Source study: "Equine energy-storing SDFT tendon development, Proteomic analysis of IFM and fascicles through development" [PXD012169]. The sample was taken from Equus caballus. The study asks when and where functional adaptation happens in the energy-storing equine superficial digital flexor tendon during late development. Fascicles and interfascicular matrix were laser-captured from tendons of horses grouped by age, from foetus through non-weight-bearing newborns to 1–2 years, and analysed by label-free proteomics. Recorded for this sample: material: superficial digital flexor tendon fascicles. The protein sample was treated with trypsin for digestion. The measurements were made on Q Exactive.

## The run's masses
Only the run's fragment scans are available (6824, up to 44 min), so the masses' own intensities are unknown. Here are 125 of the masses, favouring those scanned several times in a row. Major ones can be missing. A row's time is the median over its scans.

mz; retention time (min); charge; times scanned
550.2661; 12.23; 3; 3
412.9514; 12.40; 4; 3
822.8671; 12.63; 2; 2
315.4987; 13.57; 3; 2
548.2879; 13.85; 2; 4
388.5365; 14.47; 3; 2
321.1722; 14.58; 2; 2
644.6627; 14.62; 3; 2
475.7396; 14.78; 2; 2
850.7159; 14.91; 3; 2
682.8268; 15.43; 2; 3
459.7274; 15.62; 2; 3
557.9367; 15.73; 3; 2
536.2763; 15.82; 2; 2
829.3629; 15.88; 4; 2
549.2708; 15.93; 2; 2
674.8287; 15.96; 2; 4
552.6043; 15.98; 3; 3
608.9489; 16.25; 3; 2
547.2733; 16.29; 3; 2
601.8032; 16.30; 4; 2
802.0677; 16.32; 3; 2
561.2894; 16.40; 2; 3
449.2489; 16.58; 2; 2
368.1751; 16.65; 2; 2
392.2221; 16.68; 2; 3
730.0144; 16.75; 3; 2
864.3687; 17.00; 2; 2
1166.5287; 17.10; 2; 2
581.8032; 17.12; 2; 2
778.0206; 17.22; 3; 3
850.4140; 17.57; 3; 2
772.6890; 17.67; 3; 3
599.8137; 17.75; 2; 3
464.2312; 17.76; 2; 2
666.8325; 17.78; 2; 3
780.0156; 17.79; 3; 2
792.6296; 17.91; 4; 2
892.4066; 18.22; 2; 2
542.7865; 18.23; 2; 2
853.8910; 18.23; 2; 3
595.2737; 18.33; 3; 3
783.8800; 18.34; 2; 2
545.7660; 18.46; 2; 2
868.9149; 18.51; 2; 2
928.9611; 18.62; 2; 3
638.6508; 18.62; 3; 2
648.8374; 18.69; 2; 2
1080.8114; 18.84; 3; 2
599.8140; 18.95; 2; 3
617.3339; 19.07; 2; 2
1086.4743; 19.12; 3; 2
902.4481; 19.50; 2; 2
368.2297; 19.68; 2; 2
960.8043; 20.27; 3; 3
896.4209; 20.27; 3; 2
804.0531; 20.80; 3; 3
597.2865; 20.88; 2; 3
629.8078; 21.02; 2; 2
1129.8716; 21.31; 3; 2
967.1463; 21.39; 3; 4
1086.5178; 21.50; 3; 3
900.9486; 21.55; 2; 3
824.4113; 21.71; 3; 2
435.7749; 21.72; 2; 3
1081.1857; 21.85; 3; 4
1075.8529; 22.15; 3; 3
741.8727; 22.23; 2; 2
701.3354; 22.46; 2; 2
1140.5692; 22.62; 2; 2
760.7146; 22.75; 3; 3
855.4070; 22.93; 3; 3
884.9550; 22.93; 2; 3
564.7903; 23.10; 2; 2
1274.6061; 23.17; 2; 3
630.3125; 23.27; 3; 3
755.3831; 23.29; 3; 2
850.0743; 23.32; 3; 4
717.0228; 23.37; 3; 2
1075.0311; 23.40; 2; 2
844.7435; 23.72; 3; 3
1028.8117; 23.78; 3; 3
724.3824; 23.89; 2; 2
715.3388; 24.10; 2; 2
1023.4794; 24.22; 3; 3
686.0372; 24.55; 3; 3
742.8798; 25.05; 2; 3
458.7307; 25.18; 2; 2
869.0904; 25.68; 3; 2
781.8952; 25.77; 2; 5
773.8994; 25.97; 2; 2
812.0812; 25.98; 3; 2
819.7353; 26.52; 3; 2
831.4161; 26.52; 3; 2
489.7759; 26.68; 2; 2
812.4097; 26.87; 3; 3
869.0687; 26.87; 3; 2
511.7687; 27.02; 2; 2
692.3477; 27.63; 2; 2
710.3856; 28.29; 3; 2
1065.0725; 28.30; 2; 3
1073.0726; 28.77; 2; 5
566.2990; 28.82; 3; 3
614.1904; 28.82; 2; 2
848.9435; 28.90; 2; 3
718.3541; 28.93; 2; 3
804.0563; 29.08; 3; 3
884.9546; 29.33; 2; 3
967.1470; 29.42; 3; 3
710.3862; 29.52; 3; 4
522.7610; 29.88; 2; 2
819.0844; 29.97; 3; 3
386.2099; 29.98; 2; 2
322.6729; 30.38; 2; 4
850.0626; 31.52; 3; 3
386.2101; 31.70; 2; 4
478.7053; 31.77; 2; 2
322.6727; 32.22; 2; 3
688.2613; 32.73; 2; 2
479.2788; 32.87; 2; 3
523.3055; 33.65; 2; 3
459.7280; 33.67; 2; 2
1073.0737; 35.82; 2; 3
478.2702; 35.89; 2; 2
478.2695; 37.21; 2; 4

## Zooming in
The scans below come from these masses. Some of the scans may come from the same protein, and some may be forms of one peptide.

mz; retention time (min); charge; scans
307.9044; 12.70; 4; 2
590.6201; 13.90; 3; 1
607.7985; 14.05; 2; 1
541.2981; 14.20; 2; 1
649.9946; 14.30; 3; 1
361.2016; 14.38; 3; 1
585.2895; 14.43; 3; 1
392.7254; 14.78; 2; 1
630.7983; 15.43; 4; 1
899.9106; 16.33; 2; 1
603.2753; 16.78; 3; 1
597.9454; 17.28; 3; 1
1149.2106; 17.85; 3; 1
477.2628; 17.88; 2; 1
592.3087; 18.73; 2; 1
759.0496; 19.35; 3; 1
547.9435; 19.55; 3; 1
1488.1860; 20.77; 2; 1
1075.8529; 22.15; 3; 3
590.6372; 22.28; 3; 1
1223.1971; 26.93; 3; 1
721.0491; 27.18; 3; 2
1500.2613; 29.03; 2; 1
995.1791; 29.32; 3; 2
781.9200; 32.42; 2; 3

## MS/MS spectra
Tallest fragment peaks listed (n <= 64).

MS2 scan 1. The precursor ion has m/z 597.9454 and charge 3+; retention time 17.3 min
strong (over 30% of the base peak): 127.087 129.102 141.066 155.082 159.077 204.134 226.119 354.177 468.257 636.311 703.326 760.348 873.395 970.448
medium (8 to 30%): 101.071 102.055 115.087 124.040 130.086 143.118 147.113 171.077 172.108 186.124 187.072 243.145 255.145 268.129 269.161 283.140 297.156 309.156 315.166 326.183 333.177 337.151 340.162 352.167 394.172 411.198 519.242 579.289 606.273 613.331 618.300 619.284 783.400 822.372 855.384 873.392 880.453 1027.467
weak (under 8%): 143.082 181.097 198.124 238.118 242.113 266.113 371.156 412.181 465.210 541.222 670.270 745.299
Matched peaks: [(101.071, "Q immonium"), (102.055, "E immonium"), (129.102, "y1-18"), (130.086, "y1-17"), (147.113, "y1"), (159.077, "a2"), (186.124, "y2-18"), (187.072, "b2"), (204.134, "y2"), (226.119, "internal PGA"), (242.113, "internal GPS"), (266.113, "b3-18"), (268.129, "internal GPP[+15.9949]"), (283.140, "internal GPQ"), (297.156, "internal PGAA"), (315.166, "y3-18"), (333.177, "y3"), (340.162, "internal GPQG"), (352.167, "y7^2"), (354.177, "internal AGPQ"), (371.156, "internal PSGE"), (394.172, "b5-18"), (412.181, "b5"), (465.210, "b6-18"), (519.242, "y5"), (541.222, "internal P[+15.9949]GPSGE"), (606.273, "y6"), (619.284, "b8-18"), (703.326, "y7"), (760.348, "y8"), (822.372, "b10"), (855.384, "y9-18"), (873.395, "y9"), (970.448, "y10"), (1027.467, "y11")]
Peptide call: GEPGAAGPQGPP[+15.9949]GPSGEEGK (prob. 0.90)

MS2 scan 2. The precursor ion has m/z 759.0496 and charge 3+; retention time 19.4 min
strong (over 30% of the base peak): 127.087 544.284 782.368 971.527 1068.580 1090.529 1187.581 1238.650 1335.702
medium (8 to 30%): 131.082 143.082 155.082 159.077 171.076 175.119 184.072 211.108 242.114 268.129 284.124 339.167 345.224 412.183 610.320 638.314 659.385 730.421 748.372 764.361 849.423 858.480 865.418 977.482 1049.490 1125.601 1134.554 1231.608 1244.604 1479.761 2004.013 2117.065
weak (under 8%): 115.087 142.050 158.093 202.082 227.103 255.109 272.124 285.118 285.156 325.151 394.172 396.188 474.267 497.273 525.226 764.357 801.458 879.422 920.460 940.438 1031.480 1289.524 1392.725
Matched peaks: [(115.087, "internal AA-28"), (127.087, "internal GP-28"), (131.082, "a2"), (143.082, "internal AA"), (155.082, "internal GP"), (158.093, "y1-17"), (159.077, "b2"), (171.076, "internal GP[+15.9949]"), (175.119, "y1"), (211.108, "internal PP[+15.9949]"), (227.103, "internal P[+15.9949]P[+15.9949]"), (242.114, "internal GPS"), (268.129, "internal P[+15.9949]GP"), (272.124, "b3"), (284.124, "internal GP[+15.9949]P[+15.9949]"), (325.151, "internal GPP[+15.9949]G"), (339.167, "internal PP[+15.9949]GA"), (345.224, "y3"), (412.183, "internal P[+15.9949]GPSG"), (474.267, "y4"), (659.385, "y6"), (730.421, "y7"), (801.458, "y8"), (858.480, "y9"), (940.438, "b11"), (971.527, "y10"), (1068.580, "y11"), (1125.601, "y12"), (1238.650, "y13"), (1335.702, "y14"), (1392.725, "y15"), (1479.761, "y16"), (2004.013, "y22"), (2117.065, "y23")]
Peptide call: TGP[+15.9949]P[+15.9949]GPSGISGPP[+15.9949]GPP[+15.9949]GAAGKEGLR (prob. 0.65); or TGPP[+15.9949]GP[+15.9949]SGISGPP[+15.9949]GPP[+15.9949]GAAGKEGLR (prob. 0.05); or something unlisted (prob. 0.30)

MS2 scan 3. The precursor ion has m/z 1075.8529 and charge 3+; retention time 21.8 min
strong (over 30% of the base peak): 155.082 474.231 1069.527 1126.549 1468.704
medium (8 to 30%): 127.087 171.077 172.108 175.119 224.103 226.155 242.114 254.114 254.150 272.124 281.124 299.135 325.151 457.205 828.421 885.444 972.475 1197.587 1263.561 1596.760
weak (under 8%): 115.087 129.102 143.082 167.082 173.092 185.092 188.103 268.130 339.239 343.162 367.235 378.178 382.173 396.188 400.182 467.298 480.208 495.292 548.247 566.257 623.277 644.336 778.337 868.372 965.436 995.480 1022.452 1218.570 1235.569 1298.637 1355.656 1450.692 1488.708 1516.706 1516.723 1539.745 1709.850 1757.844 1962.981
Matched peaks: [(127.087, "a2"), (143.082, "internal P[+15.9949]G-28"), (155.082, "b2"), (167.082, "internal PS-18"), (171.077, "internal P[+15.9949]G"), (173.092, "internal TA"), (175.119, "y1"), (185.092, "internal PS"), (224.103, "b3-18"), (242.114, "b3"), (254.114, "internal P[+15.9949]GT-18"), (254.150, "internal PGV"), (268.130, "internal GPP[+15.9949]"), (272.124, "internal P[+15.9949]GT"), (281.124, "b4-18"), (299.135, "b4"), (325.151, "internal GPP[+15.9949]G"), (343.162, "internal AP[+15.9949]GT"), (367.235, "internal PGVL"), (378.178, "b5-18"), (396.188, "b5"), (400.182, "internal P[+15.9949]GTAG"), (457.205, "y4-17"), (474.231, "y4"), (480.208, "internal PP[+15.9949]GPD"), (495.292, "internal PGVLGA"), (548.247, "b7-18"), (566.257, "b7"), (623.277, "b14-18^2"), (644.336, "y6"), (778.337, "b9"), (828.421, "y8"), (885.444, "y9"), (972.475, "y10"), (995.480, "y33^3"), (1069.527, "y11"), (1126.549, "y12"), (1197.587, "y13"), (1235.569, "a14"), (1263.561, "b14"), (1298.637, "y14"), (1355.656, "y15"), (1450.692, "y16-18"), (1468.704, "y16"), (1488.708, "a17"), (1516.706, "b17"), (1539.745, "y17"), (1596.760, "y18"), (1709.850, "y19"), (1757.844, "b20"), (1962.981, "y22")]
Peptide call: GPSGPP[+15.9949]GPDGNKGEPGVLGAP[+15.9949]GTAGPSGPSGLP[+15.9949]GER (prob. 0.75); or something unlisted (prob. 0.25)

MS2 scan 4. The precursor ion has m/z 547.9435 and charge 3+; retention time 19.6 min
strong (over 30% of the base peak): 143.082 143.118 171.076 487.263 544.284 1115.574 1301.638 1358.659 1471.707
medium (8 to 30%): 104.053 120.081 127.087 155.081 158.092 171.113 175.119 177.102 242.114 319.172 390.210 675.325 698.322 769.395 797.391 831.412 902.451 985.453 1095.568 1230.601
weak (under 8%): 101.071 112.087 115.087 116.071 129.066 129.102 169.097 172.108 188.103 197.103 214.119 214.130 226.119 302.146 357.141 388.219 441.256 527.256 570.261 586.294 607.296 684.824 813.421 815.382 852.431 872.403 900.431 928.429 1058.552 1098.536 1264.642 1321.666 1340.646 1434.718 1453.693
Matched peaks: [(101.071, "internal GA-28"), (104.053, "M immonium"), (112.087, "R-17 immonium"), (127.087, "internal GP-28"), (129.066, "internal GA"), (143.082, "internal P[+15.9949]G-28"), (143.118, "a2"), (155.081, "internal GP"), (158.092, "y1-17"), (169.097, "internal PA"), (171.076, "internal P[+15.9949]G"), (171.113, "b2"), (175.119, "y1"), (214.130, "internal GR"), (226.119, "internal GPA"), (242.114, "internal P[+15.9949]GA"), (302.146, "y3-17"), (319.172, "y3"), (357.141, "internal P[+15.9949]GAD"), (390.210, "y4"), (487.263, "y5"), (544.284, "y6"), (570.261, "internal P[+15.9949]GADGR"), (607.296, "y13-17^2"), (675.325, "y7"), (831.412, "y9"), (902.451, "y10"), (1058.552, "y11"), (1098.536, "b12"), (1115.574, "y12"), (1230.601, "y13"), (1301.638, "y14"), (1340.646, "y15-18"), (1358.659, "y15"), (1453.693, "y16-18"), (1471.707, "y16")]
Peptide call: GLP[+15.9949]GADGRAGVMGPAGSR (prob. 0.90)

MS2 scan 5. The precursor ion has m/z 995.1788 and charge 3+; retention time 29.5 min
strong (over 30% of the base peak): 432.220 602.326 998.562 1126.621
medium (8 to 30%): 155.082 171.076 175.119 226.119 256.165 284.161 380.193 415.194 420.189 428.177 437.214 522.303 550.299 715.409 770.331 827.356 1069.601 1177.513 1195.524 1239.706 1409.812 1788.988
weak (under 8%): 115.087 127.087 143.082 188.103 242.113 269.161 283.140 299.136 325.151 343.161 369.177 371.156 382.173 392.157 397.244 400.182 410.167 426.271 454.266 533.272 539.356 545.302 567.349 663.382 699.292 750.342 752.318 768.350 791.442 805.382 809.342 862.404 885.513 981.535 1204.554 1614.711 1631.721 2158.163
Matched peaks: [(127.087, "a2"), (143.082, "internal P[+15.9949]G-28"), (155.082, "b2"), (171.076, "internal P[+15.9949]G"), (175.119, "y1"), (226.119, "internal PQ"), (242.113, "b3"), (283.140, "internal GPQ"), (284.161, "internal P[+15.9949]GI"), (299.136, "b4"), (325.151, "internal GPP[+15.9949]G"), (343.161, "internal P[+15.9949]GTA"), (369.177, "internal PP[+15.9949]GT"), (371.156, "internal PSGE"), (380.193, "internal PGPQ"), (397.244, "internal P[+15.9949]GIL"), (400.182, "a5"), (410.167, "b5-18"), (415.194, "y4-17"), (428.177, "b5"), (432.220, "y4"), (437.214, "internal PGPQG"), (454.266, "internal P[+15.9949]GILG"), (545.302, "y5"), (550.299, "internal PGPQGL"), (567.349, "internal P[+15.9949]GILGL"), (602.326, "y6"), (699.292, "b8"), (715.409, "y7"), (752.318, "b9-18"), (770.331, "b9"), (809.342, "b10-18"), (827.356, "b10"), (885.513, "y9"), (981.535, "y10-17"), (998.562, "y10"), (1069.601, "y11"), (1126.621, "y12"), (1177.513, "b14-18"), (1195.524, "b14"), (1239.706, "y13"), (1409.812, "y15"), (1614.711, "b19-17"), (1631.721, "b19"), (1788.988, "y19")]
Peptide call: GPSGEP[+15.9949]GTAGPP[+15.9949]GTPGPQGLLGAP[+15.9949]GILGLP[+15.9949]GSR (prob. 0.70); or something unlisted (prob. 0.30)

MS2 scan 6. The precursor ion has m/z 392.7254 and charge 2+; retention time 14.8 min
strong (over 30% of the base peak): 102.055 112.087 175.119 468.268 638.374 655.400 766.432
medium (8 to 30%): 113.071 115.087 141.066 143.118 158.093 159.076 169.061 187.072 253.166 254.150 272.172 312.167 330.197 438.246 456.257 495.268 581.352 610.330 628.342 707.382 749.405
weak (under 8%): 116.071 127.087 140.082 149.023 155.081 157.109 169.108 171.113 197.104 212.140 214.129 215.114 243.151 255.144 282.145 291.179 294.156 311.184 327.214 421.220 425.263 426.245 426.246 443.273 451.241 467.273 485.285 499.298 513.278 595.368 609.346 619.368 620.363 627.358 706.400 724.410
Matched peaks: [(102.055, "a1"), (112.087, "R-17 immonium"), (127.087, "internal GP-28"), (143.118, "internal GL-28"), (155.081, "internal GP"), (157.109, "y1-18"), (158.093, "y1-17"), (159.076, "a2"), (169.061, "b2-18"), (171.113, "internal GL"), (175.119, "y1"), (187.072, "b2"), (214.129, "internal RG"), (243.151, "y4^2"), (255.144, "y2-17"), (272.172, "y2"), (282.145, "b3-18"), (291.179, "y5-17^2"), (311.184, "y3-18"), (312.167, "y3-17"), (327.214, "internal GLR"), (438.246, "b4-18"), (456.257, "b4"), (468.268, "y4-17"), (485.285, "a5"), (495.268, "b5-18"), (513.278, "b5"), (581.352, "y5-17"), (610.330, "b6"), (638.374, "y6-17"), (655.400, "y6")]
Peptide call: EGLRGPR (prob. 0.98)

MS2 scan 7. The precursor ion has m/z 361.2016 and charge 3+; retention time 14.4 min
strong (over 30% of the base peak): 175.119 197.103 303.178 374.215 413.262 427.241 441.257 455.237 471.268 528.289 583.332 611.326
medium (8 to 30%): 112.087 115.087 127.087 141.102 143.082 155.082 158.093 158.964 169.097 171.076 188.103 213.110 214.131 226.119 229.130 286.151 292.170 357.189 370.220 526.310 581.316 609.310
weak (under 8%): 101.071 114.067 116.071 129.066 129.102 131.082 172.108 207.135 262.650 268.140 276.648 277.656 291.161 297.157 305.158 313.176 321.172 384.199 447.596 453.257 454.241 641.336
Matched peaks: [(101.071, "internal GA-28"), (112.087, "R-17 immonium"), (127.087, "internal GP-28"), (129.066, "internal GA"), (141.102, "internal PA-28"), (143.082, "internal P[+15.9949]G-28"), (155.082, "internal GP"), (158.093, "y1-17"), (169.097, "internal PA"), (171.076, "internal P[+15.9949]G"), (175.119, "y1"), (197.103, "b2-17"), (214.131, "b2"), (226.119, "internal GPA"), (229.130, "y2-17"), (277.656, "b6^2"), (286.151, "y3-17"), (297.157, "internal PAGA"), (303.178, "y3"), (321.172, "y7^2"), (357.189, "y4-17"), (370.220, "b4"), (374.215, "y4"), (413.262, "a5"), (441.257, "b5"), (454.241, "b11^2"), (471.268, "y5"), (528.289, "y6"), (583.332, "a7"), (611.326, "b7"), (641.336, "y7")]
Peptide call: GRVGAP[+15.9949]GPAGAR (prob. 0.90)

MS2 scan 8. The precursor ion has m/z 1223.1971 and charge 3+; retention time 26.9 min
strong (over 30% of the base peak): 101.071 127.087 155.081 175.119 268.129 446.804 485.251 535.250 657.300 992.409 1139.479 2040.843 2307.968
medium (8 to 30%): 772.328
Matched peaks: no assignments
Peptide call: no reliable match

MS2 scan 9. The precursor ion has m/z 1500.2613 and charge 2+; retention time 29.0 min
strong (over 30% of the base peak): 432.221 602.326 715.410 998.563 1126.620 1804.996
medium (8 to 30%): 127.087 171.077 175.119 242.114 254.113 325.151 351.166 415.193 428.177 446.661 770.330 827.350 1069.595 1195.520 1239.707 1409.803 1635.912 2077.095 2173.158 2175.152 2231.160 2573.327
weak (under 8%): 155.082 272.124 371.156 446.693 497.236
Matched peaks: [(127.087, "a2"), (155.082, "b2"), (171.077, "internal P[+15.9949]G"), (175.119, "y1"), (242.114, "b3"), (254.113, "internal P[+15.9949]GT-18"), (272.124, "internal P[+15.9949]GT"), (325.151, "internal GPP[+15.9949]G"), (371.156, "internal PSGE"), (415.193, "y4-17"), (428.177, "b5"), (432.221, "y4"), (497.236, "internal P[+15.9949]GTAGP"), (602.326, "y6"), (715.410, "y7"), (770.330, "b9"), (827.350, "b10"), (998.563, "y10"), (1069.595, "y11"), (1126.620, "y12"), (1195.520, "b14"), (1239.707, "y13"), (1409.803, "y15"), (1804.996, "y19"), (2173.158, "y23")]
Peptide call: GPSGEP[+15.9949]GTAGPP[+15.9949]GTP[+15.9949]GPQGLLGAP[+15.9949]GILGLP[+15.9949]GSR (prob. 0.35); or something unlisted (prob. 0.65)

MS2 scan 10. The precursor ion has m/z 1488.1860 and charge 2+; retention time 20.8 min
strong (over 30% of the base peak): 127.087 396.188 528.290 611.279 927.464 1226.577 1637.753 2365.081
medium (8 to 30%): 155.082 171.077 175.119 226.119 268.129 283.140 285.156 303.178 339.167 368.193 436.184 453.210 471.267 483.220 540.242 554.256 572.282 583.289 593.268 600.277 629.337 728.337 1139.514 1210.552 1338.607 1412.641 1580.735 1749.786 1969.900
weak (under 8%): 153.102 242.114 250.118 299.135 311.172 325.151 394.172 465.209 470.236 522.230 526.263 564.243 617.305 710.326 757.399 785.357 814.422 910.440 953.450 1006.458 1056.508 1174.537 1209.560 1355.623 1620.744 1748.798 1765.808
Matched peaks: [(127.087, "a2"), (155.082, "b2"), (171.077, "internal P[+15.9949]G"), (175.119, "y1"), (226.119, "internal PQ"), (242.114, "internal P[+15.9949]GA"), (250.118, "b3-18"), (268.129, "b3"), (283.140, "internal GPQ"), (299.135, "internal P[+15.9949]GQ"), (303.178, "y3"), (325.151, "b4"), (339.167, "internal PP[+15.9949]GA"), (368.193, "a5"), (396.188, "b5"), (453.210, "internal P[+15.9949]GPQG"), (465.209, "b6-18"), (471.267, "y5"), (483.220, "b6"), (522.230, "b7-18"), (528.290, "y6"), (540.242, "b7"), (554.256, "internal P[+15.9949]GQTGP"), (593.268, "b8-18"), (600.277, "internal P[+15.9949]GPQGF"), (611.279, "b8"), (629.337, "y7"), (757.399, "y8"), (814.422, "y9"), (910.440, "y10-17"), (927.464, "y10"), (1006.458, "b12"), (1056.508, "y11"), (1174.537, "y25-17^2"), (1209.560, "y13-17"), (1210.552, "b14"), (1226.577, "y13"), (1338.607, "b15"), (1355.623, "y14"), (1412.641, "y15"), (1580.735, "y17"), (1620.744, "b19"), (1637.753, "y18"), (1748.798, "y19-17"), (1749.786, "b20"), (1765.808, "y19"), (1969.900, "y21"), (2365.081, "y25")]
Peptide call: GPP[+15.9949]GASGAP[+15.9949]GPQGFQGPAGEP[+15.9949]GEP[+15.9949]GQTGPAGAR (prob. 0.65); or something unlisted (prob. 0.35)

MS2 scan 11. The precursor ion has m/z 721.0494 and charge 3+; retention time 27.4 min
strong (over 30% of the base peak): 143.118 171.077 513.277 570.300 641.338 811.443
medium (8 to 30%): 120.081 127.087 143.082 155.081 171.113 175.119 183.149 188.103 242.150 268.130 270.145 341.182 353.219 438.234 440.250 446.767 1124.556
Matched peaks: [(127.087, "internal GP-28"), (143.082, "internal P[+15.9949]G-28"), (143.118, "a2"), (155.081, "internal GP"), (171.077, "internal P[+15.9949]G"), (171.113, "b2"), (175.119, "y1"), (242.150, "internal GIA"), (268.130, "internal GPP[+15.9949]"), (270.145, "internal P[+15.9949]GV"), (341.182, "b4"), (440.250, "b5"), (513.277, "y5"), (570.300, "y6"), (641.338, "y7"), (811.443, "y9"), (1124.556, "b13")]
Peptide call: GLP[+15.9949]GVAGSLGEP[+15.9949]GP[+15.9949]LGIAGPP[+15.9949]GAR (prob. 0.35); or something unlisted (prob. 0.65)

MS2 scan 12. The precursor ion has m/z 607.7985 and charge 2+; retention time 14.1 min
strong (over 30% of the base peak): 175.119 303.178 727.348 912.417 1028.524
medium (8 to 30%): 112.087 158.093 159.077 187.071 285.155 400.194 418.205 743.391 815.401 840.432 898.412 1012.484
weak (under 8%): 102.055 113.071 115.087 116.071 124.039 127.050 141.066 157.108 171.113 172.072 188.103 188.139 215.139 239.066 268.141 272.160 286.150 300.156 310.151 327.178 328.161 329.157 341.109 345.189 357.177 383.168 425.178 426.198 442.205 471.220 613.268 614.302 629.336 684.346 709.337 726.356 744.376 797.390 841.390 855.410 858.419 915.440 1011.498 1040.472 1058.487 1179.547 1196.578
Matched peaks: [(102.055, "E immonium"), (112.087, "R-17 immonium"), (157.108, "y1-18"), (158.093, "y1-17"), (159.077, "a2"), (171.113, "internal IG"), (172.072, "internal GN"), (175.119, "y1"), (187.071, "b2"), (272.160, "a3"), (285.155, "internal IGN"), (286.150, "y3-17"), (300.156, "b3"), (303.178, "y3"), (327.178, "internal P[+15.9949]GR"), (329.157, "internal GRD"), (357.177, "b4"), (400.194, "y4-18"), (418.205, "y4"), (442.205, "internal P[+15.9949]GRD"), (471.220, "b5"), (614.302, "y6-17"), (727.348, "y7-17"), (744.376, "y7"), (797.390, "b8"), (841.390, "y8-17"), (858.419, "y8"), (898.412, "y9-17"), (912.417, "b9"), (915.440, "y9"), (1011.498, "y10-17"), (1012.484, "a11"), (1028.524, "y10"), (1040.472, "b11")]
Peptide call: GEIGNP[+15.9949]GRDGAR (prob. 0.75); or something unlisted (prob. 0.25)

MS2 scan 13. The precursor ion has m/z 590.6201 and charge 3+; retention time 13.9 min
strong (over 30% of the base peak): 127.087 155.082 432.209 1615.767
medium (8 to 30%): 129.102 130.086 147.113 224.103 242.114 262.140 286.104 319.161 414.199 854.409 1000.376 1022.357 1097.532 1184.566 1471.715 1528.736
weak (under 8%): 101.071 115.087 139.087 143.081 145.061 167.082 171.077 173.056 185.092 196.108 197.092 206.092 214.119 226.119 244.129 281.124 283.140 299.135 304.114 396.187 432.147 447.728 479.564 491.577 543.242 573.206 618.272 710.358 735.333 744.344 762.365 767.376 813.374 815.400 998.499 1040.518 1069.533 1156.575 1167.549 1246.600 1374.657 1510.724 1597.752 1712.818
Matched peaks: no assignments
Peptide call: no reliable match

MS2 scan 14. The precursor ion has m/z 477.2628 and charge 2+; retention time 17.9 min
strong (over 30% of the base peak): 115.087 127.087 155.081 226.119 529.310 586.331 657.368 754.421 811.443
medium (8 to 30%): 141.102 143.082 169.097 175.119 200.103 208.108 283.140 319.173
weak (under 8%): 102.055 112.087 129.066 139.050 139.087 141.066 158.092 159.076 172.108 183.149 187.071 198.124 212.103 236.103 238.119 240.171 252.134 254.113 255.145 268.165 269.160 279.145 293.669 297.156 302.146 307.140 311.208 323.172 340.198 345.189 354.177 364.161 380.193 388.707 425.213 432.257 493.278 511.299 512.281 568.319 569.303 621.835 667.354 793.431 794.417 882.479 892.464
Matched peaks: [(112.087, "R-17 immonium"), (115.087, "a2"), (127.087, "internal GP-28"), (129.066, "internal AG"), (141.102, "internal PA-28"), (143.082, "b2"), (155.081, "internal GP"), (158.092, "y1-17"), (169.097, "internal PA"), (172.108, "a3"), (175.119, "y1"), (200.103, "b3"), (226.119, "internal AGP"), (268.165, "internal GPI"), (269.160, "a4"), (279.145, "b4-18"), (283.140, "internal GPAG"), (293.669, "y6^2"), (297.156, "b4"), (302.146, "y3-17"), (319.173, "y3"), (323.172, "internal PAGP"), (425.213, "b6"), (432.257, "y4"), (493.278, "internal PAGPIG"), (511.299, "y5-18"), (512.281, "y5-17"), (529.310, "y5"), (568.319, "y6-18"), (569.303, "y6-17"), (586.331, "y6"), (657.368, "y7"), (754.421, "y8"), (793.431, "y9-18"), (794.417, "y9-17"), (811.443, "y9"), (882.479, "y10")]
Peptide call: AAGPAGPIGSR (prob. 0.99)

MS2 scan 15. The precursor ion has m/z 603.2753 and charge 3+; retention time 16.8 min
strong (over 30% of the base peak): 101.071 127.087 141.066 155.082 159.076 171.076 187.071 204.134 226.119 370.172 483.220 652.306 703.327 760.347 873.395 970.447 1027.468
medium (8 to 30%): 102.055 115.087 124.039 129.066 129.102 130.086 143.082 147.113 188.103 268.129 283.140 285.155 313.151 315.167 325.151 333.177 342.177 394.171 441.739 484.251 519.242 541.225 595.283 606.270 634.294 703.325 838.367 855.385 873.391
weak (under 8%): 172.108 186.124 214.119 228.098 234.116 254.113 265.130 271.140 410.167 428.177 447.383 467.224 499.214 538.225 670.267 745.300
Against scan 1, the neutral mass is about 15.99 Da heavier. The peaks in common include that scan's y3, y5, y6, y7, y8, y9, y10 and y11. Moved by the same mass: scan 1's b5 to 428.177, b10 to 838.367.
Matched peaks: [(101.071, "Q immonium"), (102.055, "E immonium"), (129.102, "y1-18"), (130.086, "y1-17"), (147.113, "y1"), (159.076, "a2"), (186.124, "y2-18"), (187.071, "b2"), (204.134, "y2"), (226.119, "internal AGP"), (268.129, "internal GPP[+15.9949]"), (283.140, "internal GPQ"), (313.151, "internal P[+15.9949]GAA"), (315.167, "y3-18"), (325.151, "internal GPP[+15.9949]G"), (333.177, "y3"), (370.172, "internal P[+15.9949]GAAG"), (410.167, "b5-18"), (428.177, "b5"), (467.224, "internal P[+15.9949]GAAGP"), (499.214, "b6"), (519.242, "y5"), (538.225, "b7-18"), (541.225, "internal P[+15.9949]GPSGE"), (606.270, "y6"), (703.325, "y7"), (760.347, "y8"), (838.367, "b10"), (855.385, "y9-18"), (873.395, "y9"), (970.447, "y10"), (1027.468, "y11")]
Peptide call: GEP[+15.9949]GAAGPQGPP[+15.9949]GPSGEEGK (prob. 0.75); or something unlisted (prob. 0.25)

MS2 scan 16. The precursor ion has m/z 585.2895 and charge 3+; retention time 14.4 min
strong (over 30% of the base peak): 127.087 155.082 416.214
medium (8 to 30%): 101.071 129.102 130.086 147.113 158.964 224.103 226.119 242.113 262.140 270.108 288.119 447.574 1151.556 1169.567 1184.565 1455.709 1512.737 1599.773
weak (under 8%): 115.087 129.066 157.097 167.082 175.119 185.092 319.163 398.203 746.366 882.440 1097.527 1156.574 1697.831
Matched peaks: no assignments
Peptide call: none found

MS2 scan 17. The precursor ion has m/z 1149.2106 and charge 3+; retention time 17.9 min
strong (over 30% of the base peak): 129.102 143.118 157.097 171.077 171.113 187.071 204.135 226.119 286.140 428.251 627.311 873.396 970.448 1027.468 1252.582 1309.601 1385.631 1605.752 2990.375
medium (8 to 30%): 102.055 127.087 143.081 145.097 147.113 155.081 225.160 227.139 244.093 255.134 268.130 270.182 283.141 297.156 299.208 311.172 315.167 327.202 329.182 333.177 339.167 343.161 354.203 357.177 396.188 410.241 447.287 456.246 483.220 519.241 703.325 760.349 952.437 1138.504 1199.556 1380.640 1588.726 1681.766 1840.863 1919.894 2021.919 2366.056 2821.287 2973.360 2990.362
Matched peaks: no assignments
Peptide call: unidentified

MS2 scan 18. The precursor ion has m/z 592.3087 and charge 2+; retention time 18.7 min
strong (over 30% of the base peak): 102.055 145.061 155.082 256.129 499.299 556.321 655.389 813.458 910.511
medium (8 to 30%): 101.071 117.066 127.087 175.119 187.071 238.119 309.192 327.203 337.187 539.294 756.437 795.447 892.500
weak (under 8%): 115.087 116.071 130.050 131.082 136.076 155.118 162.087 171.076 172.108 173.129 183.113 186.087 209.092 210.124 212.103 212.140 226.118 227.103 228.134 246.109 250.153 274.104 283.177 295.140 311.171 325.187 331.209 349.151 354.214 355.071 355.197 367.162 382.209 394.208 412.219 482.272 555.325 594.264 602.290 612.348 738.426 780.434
Matched peaks: [(117.066, "a2"), (127.087, "internal PG-28"), (145.061, "b2"), (155.082, "internal PG"), (175.119, "y1"), (187.071, "internal GQ[+0.9840]"), (226.118, "internal GPA"), (227.103, "internal Q[+0.9840]P"), (228.134, "internal AGV"), (238.119, "internal PGT-18"), (246.109, "a3"), (256.129, "internal PGT"), (274.104, "b3"), (325.187, "internal VGPA"), (331.209, "y3"), (355.197, "internal PGTV"), (412.219, "internal PGTVG"), (482.272, "y5-17"), (499.299, "y5"), (539.294, "y6-17"), (556.321, "y6"), (655.389, "y7"), (738.426, "y8-18"), (756.437, "y8"), (795.447, "y9-18"), (813.458, "y9"), (892.500, "y10-18"), (910.511, "y10")]
Peptide call: SGQ[+0.9840]PGTVGPAGVR (prob. 0.98)

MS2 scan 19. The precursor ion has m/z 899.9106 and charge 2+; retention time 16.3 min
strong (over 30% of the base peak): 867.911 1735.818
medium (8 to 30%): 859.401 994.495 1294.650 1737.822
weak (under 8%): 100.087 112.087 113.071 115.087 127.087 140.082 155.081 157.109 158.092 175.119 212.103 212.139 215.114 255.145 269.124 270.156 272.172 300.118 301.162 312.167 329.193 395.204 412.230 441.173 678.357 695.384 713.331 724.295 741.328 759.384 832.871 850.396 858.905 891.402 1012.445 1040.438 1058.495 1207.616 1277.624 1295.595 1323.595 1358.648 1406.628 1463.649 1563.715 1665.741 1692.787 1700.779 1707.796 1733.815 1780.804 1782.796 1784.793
Matched peaks: [(112.087, "R-17 immonium"), (127.087, "a2"), (155.081, "b2"), (157.109, "y1-18"), (158.092, "y1-17"), (175.119, "y1"), (255.145, "y2-17"), (269.124, "b3"), (272.172, "y2"), (312.167, "y3-17"), (329.193, "y3"), (412.230, "y4-64"), (441.173, "b5"), (695.384, "y7-64"), (713.331, "a8"), (724.295, "b8-17"), (741.328, "b8"), (759.384, "y7"), (867.911, "p-64^2"), (891.402, "p-17^2"), (994.495, "y10-64"), (1012.445, "a11"), (1040.438, "b11"), (1058.495, "y10"), (1207.616, "y12-64"), (1294.650, "y13-64"), (1295.595, "a14"), (1323.595, "b14"), (1358.648, "y13"), (1406.628, "b15-64"), (1463.649, "b16-64")]
Peptide call: GPNGDSGRP[+15.9949]GEP[+15.9949]GLM[+15.9949]GPR (prob. 0.70); or something unlisted (prob. 0.30)

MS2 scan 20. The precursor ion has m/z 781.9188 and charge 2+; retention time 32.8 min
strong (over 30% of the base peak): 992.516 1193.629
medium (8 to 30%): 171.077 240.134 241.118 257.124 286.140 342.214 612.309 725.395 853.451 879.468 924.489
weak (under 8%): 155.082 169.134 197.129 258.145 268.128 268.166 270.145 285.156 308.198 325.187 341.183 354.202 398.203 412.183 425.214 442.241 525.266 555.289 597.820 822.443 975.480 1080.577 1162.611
Matched peaks: [(257.124, "b4"), (268.128, "internal P[+15.9949]GP"), (270.145, "internal P[+15.9949]GV"), (285.156, "internal GVAG"), (341.183, "internal GLP[+15.9949]G"), (398.203, "internal P[+15.9949]GVAG"), (425.214, "y4-17"), (442.241, "y4"), (725.395, "y7"), (853.451, "y9"), (924.489, "y10"), (1080.577, "y12"), (1193.629, "y13")]
Peptide call: GAAGLP[+15.9949]GVAGAP[+15.9949]GLP[+15.9949]GPR (prob. 0.35); or something unlisted (prob. 0.65)

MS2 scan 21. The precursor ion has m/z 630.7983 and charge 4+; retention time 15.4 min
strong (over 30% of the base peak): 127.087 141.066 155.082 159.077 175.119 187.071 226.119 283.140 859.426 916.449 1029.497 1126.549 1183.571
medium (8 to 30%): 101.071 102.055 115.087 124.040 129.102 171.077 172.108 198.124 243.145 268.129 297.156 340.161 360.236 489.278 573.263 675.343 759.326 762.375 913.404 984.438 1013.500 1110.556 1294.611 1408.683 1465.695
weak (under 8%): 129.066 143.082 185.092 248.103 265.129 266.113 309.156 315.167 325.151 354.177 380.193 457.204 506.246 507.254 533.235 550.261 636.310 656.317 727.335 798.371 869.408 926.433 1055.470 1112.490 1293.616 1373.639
Matched peaks: [(101.071, "Q immonium"), (102.055, "E immonium"), (115.087, "internal AA-28"), (127.087, "internal PG-28"), (129.066, "internal GA"), (143.082, "internal AA"), (155.082, "internal PG"), (159.077, "a2"), (171.077, "internal P[+15.9949]G"), (172.108, "y3-17^2"), (175.119, "y1"), (185.092, "internal PS"), (187.071, "b2"), (198.124, "internal PQ-28"), (226.119, "internal PQ"), (243.145, "internal NK"), (268.129, "internal GPP[+15.9949]"), (283.140, "internal GPQ"), (297.156, "internal PGAA"), (315.167, "internal KGE"), (325.151, "internal GPP[+15.9949]G"), (340.161, "internal GPQG"), (354.177, "internal AGPQ"), (360.236, "y3"), (380.193, "internal PQGP"), (457.204, "b10^2"), (489.278, "y4"), (506.246, "y10-18^2"), (550.261, "internal PQGPP[+15.9949]G"), (573.263, "b6"), (656.317, "y13^2"), (675.343, "y6"), (759.326, "b8"), (762.375, "y7"), (859.426, "y8"), (913.404, "b10"), (916.449, "y9"), (984.438, "b11"), (1029.497, "y10"), (1055.470, "b12"), (1112.490, "b13"), (1126.549, "y11"), (1183.571, "y12"), (1293.616, "y13-18"), (1294.611, "y13-17"), (1408.683, "y14"), (1465.695, "y15")]
Peptide call: GESGNKGEPGAAGPQGPP[+15.9949]GPSGEEGKR (prob. 0.45); or GESGNKGEPGAAGPQGP[+15.9949]PGPSGEEGKR (prob. 0.30); or something unlisted (prob. 0.25)

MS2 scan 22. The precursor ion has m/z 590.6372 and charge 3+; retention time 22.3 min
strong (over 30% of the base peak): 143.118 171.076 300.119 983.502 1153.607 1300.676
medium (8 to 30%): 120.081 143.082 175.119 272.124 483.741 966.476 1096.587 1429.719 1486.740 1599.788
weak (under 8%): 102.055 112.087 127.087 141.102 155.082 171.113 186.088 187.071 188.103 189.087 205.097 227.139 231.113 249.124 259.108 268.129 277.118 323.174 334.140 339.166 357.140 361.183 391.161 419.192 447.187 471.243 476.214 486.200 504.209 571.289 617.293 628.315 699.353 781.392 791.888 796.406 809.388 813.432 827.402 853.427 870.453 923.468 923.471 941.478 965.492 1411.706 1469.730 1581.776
Matched peaks: [(102.055, "E immonium"), (112.087, "R-17 immonium"), (120.081, "F immonium"), (127.087, "internal GP-28"), (143.082, "internal P[+15.9949]G-28"), (143.118, "a2"), (155.082, "internal GP"), (171.076, "internal P[+15.9949]G"), (171.113, "b2"), (175.119, "y1"), (187.071, "internal GE"), (205.097, "internal FG"), (227.139, "internal LP[+15.9949]"), (249.124, "internal EF-28"), (259.108, "internal EF-18"), (268.129, "internal P[+15.9949]GP"), (277.118, "internal EF"), (300.119, "internal P[+15.9949]GE"), (323.174, "y6^2"), (334.140, "internal GEF"), (339.166, "internal P[+15.9949]GPA"), (361.183, "y3"), (391.161, "internal GEFG"), (447.187, "internal P[+15.9949]GEF"), (483.741, "y10-17^2"), (504.209, "internal P[+15.9949]GEFG"), (571.289, "y5-17"), (617.293, "b6"), (628.315, "y6-17"), (699.353, "y7-17"), (791.888, "y16-17^2"), (796.406, "y8-17"), (813.432, "y8"), (853.427, "y9-17"), (870.453, "y9"), (965.492, "y10-18"), (966.476, "y10-17"), (983.502, "y10"), (1096.587, "y11"), (1153.607, "y12"), (1300.676, "y13"), (1411.706, "y14-18"), (1429.719, "y14"), (1486.740, "y15"), (1581.776, "y16-18"), (1599.788, "y16")]
Peptide call: GLP[+15.9949]GEFGLP[+15.9949]GPAGARGER (prob. 0.75); or something unlisted (prob. 0.25)

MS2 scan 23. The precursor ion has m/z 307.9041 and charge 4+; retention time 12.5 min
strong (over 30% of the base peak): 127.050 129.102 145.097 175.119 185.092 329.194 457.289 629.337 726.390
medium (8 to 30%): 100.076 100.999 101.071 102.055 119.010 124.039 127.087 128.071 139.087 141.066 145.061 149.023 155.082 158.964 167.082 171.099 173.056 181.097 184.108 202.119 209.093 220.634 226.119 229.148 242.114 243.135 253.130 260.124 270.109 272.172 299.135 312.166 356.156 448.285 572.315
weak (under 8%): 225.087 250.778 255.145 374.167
Matched peaks: no assignments
Peptide call: no peptide assigned

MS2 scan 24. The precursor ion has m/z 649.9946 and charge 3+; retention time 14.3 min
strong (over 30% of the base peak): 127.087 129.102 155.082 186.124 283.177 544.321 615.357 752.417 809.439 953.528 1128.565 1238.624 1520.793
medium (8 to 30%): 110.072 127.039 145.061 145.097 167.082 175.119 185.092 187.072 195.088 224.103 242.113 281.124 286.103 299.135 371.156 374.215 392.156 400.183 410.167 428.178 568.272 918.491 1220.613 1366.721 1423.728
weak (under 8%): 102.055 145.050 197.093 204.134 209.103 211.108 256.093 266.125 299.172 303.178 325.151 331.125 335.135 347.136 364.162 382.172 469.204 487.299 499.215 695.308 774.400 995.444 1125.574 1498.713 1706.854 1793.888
Matched peaks: no assignments
Peptide call: no peptide assigned

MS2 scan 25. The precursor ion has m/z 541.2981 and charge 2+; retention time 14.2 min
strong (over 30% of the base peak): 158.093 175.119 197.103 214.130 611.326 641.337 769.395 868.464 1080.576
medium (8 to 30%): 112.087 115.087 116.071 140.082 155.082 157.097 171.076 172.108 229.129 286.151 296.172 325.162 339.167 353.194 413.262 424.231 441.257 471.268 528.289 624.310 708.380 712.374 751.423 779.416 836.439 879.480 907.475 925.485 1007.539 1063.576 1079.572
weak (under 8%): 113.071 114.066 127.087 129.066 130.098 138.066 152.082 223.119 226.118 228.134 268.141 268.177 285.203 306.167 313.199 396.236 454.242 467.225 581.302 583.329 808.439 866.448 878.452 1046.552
Same neutral mass as scan 7, at another charge and at about the same time. Shared peaks include that scan's b2, b5, b7, b11^2, y1, y5, y6 and y7.
Matched peaks: [(112.087, "R-17 immonium"), (127.087, "internal GP-28"), (129.066, "internal GA"), (155.082, "internal GP"), (157.097, "internal VG"), (158.093, "y1-17"), (171.076, "internal P[+15.9949]G"), (175.119, "y1"), (197.103, "b2-17"), (214.130, "b2"), (226.118, "internal GPA"), (228.134, "internal VGA"), (229.129, "y2-17"), (285.203, "a3"), (286.151, "y3-17"), (296.172, "b3-17"), (306.167, "b7^2"), (313.199, "b3"), (339.167, "internal AP[+15.9949]GP"), (353.194, "b4-17"), (413.262, "a5"), (424.231, "b5-17"), (441.257, "b5"), (454.242, "b11^2"), (467.225, "internal P[+15.9949]GPAGA"), (471.268, "y5"), (528.289, "y6"), (583.329, "a7"), (611.326, "b7"), (624.310, "y7-17"), (641.337, "y7"), (708.380, "b8"), (712.374, "y8"), (751.423, "a9"), (769.395, "y9"), (779.416, "b9"), (808.439, "a10"), (836.439, "b10"), (868.464, "y10"), (879.480, "a11"), (907.475, "b11"), (1007.539, "y11-17")]
Peptide call: GRVGAP[+15.9949]GPAGAR (prob. 0.90)

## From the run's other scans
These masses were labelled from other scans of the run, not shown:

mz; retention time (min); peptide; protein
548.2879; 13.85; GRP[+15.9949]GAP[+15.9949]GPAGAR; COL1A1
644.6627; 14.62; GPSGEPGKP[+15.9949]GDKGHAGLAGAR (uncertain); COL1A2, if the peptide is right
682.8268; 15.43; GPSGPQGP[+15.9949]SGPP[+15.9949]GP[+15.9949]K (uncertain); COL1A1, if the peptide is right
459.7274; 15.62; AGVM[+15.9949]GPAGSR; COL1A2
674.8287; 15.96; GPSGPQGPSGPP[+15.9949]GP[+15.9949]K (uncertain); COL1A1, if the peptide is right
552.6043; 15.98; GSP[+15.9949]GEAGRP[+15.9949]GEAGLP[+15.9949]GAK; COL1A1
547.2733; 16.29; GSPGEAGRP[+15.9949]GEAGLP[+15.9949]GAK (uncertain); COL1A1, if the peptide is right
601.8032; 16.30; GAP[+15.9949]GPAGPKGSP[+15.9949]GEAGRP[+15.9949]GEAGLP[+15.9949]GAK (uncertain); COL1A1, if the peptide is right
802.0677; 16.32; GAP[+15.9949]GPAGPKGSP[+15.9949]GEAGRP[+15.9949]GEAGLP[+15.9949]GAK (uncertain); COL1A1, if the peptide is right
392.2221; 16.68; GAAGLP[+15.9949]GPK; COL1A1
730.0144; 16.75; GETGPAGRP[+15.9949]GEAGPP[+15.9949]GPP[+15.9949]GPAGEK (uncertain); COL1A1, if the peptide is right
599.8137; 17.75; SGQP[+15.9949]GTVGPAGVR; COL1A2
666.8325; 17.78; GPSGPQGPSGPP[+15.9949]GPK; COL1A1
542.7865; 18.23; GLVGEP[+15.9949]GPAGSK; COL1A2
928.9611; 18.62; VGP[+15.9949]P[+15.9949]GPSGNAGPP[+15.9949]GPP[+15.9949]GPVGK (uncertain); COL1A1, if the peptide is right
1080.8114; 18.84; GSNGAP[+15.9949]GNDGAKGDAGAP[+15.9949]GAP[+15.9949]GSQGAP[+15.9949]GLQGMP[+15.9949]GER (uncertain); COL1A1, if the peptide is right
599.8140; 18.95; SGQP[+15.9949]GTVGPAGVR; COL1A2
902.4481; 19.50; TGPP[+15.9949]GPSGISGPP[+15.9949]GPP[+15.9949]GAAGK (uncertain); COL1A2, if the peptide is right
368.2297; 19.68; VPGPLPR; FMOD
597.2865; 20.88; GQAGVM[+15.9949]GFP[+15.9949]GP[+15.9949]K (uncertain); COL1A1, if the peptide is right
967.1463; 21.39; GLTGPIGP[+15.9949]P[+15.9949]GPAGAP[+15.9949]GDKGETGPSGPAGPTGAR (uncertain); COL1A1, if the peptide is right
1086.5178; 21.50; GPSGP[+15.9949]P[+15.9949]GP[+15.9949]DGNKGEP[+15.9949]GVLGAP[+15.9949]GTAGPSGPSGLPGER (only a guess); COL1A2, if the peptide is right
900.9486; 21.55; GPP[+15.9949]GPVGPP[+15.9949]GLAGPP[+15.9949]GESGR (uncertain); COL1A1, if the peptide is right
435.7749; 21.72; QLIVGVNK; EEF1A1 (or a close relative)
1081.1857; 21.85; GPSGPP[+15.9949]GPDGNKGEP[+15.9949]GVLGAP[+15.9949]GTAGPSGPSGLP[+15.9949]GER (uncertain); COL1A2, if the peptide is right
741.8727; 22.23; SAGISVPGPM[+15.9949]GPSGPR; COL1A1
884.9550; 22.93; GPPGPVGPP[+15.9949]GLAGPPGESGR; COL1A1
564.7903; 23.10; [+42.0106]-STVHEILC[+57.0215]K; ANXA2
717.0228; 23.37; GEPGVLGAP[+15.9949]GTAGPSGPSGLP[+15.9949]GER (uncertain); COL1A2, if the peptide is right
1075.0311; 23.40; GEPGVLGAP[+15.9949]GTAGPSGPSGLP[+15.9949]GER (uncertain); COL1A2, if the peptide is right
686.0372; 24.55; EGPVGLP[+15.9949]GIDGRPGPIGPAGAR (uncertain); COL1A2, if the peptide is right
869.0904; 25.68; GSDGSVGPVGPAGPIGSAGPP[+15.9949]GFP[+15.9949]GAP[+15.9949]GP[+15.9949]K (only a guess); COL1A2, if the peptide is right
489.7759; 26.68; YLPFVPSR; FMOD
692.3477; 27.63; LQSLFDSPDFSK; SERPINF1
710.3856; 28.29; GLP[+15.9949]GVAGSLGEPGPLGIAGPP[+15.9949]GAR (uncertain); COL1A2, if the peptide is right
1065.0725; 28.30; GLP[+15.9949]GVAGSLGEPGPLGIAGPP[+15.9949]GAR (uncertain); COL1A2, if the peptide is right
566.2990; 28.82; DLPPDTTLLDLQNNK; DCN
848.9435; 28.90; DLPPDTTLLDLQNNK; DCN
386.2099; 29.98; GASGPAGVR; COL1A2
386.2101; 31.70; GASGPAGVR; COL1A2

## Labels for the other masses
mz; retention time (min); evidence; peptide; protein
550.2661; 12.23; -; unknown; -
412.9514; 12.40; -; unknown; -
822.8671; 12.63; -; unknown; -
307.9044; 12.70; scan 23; unknown; -
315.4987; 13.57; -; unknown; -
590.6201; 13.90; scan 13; unknown; -
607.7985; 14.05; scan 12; GEIGNP[+15.9949]GRDGAR (uncertain); COL1A2, if the peptide is right
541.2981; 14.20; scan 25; GRVGAP[+15.9949]GPAGAR; COL1A2
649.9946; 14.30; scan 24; unknown; -
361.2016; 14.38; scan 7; GRVGAP[+15.9949]GPAGAR; COL1A2
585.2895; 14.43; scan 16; unknown; -
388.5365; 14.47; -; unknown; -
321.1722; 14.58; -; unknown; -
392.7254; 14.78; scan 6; EGLRGPR; COL1A2
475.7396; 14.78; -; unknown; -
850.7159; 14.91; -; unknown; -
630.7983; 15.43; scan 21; GESGNKGEPGAAGPQGPP[+15.9949]GPSGEEGKR (only a guess); COL1A2, if the peptide is right
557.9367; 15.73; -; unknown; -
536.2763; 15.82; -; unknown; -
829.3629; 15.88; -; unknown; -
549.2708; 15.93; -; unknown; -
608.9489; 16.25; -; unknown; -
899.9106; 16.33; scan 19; GPNGDSGRP[+15.9949]GEP[+15.9949]GLM[+15.9949]GPR (uncertain); COL1A2, if the peptide is right
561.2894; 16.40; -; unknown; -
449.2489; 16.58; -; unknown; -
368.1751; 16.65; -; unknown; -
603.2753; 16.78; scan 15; GEP[+15.9949]GAAGPQGPP[+15.9949]GPSGEEGK (uncertain); COL1A2, if the peptide is right
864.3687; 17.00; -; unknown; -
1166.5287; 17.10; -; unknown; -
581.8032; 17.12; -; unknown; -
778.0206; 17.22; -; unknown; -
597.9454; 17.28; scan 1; GEPGAAGPQGPP[+15.9949]GPSGEEGK; COL1A2
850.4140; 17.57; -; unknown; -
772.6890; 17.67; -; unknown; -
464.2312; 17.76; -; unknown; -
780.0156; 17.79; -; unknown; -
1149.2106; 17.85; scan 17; unknown; -
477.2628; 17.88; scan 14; AAGPAGPIGSR; COL1A2
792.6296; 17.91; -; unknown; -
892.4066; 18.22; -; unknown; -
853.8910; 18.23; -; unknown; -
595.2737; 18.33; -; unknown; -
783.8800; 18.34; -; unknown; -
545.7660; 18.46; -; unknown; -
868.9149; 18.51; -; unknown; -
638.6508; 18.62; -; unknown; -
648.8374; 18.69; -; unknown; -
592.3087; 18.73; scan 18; SGQ[+0.9840]PGTVGPAGVR; COL1A2
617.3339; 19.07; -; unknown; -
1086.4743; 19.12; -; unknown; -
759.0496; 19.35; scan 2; TGP[+15.9949]P[+15.9949]GPSGISGPP[+15.9949]GPP[+15.9949]GAAGKEGLR (uncertain); COL1A2, if the peptide is right
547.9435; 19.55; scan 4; GLP[+15.9949]GADGRAGVMGPAGSR; COL1A2
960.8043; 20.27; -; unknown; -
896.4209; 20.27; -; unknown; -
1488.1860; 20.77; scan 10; GPP[+15.9949]GASGAP[+15.9949]GPQGFQGPAGEP[+15.9949]GEP[+15.9949]GQTGPAGAR (uncertain); COL1A2, if the peptide is right
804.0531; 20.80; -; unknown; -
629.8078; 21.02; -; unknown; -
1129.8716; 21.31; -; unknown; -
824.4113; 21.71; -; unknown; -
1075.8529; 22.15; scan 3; GPSGPP[+15.9949]GPDGNKGEPGVLGAP[+15.9949]GTAGPSGPSGLP[+15.9949]GER (uncertain); COL1A2, if the peptide is right
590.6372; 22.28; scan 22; GLP[+15.9949]GEFGLP[+15.9949]GPAGARGER (uncertain); COL1A2, if the peptide is right
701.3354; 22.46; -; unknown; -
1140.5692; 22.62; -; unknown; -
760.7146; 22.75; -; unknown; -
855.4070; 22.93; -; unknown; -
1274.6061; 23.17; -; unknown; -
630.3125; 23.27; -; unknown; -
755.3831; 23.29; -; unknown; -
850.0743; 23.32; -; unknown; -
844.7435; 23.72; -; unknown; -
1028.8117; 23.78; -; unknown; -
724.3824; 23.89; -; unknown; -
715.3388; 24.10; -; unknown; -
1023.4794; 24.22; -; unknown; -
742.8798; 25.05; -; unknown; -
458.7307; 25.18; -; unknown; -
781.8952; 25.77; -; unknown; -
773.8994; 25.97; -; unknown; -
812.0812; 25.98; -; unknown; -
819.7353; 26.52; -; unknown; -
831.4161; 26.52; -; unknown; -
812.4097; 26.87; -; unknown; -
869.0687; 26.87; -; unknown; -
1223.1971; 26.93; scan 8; unknown; -
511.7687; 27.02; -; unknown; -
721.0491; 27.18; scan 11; GLP[+15.9949]GVAGSLGEP[+15.9949]GP[+15.9949]LGIAGPP[+15.9949]GAR (only a guess); COL1A2, if the peptide is right
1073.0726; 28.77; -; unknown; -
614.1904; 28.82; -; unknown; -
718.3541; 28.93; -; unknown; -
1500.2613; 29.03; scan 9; GPSGEP[+15.9949]GTAGPP[+15.9949]GTP[+15.9949]GPQGLLGAP[+15.9949]GILGLP[+15.9949]GSR (only a guess); COL1A2, if the peptide is right
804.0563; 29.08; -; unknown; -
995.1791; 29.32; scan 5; GPSGEP[+15.9949]GTAGPP[+15.9949]GTPGPQGLLGAP[+15.9949]GILGLP[+15.9949]GSR (uncertain); COL1A2, if the peptide is right
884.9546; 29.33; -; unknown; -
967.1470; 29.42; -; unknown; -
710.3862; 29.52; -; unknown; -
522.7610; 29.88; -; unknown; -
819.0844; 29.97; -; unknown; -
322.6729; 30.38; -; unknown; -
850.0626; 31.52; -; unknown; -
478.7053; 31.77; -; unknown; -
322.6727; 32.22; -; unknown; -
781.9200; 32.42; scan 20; GAAGLP[+15.9949]GVAGAP[+15.9949]GLP[+15.9949]GPR (only a guess); COL1A2, if the peptide is right
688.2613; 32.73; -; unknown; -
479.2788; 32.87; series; probably an ethoxylated polymer, in a series with steps of C2H4O; -
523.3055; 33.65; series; probably an ethoxylated polymer, in a series with steps of C2H4O; -
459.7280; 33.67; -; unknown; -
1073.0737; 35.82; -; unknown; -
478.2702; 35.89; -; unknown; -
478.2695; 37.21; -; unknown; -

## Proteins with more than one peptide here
- Scans 1, 4, 6, 7, 14, 18 and 25: 6 peptides of Collagen type I alpha 2 chain (COL1A2, F6RTI8). These scans cover residues 221-232, 359-378, 404-421, 597-607, 814-820 and 1066-1078 of its 1364 residues. Scans 2, 3, 5, 9, 10, 11, 12, 15, 19, 20, 21 and 22 may belong here too.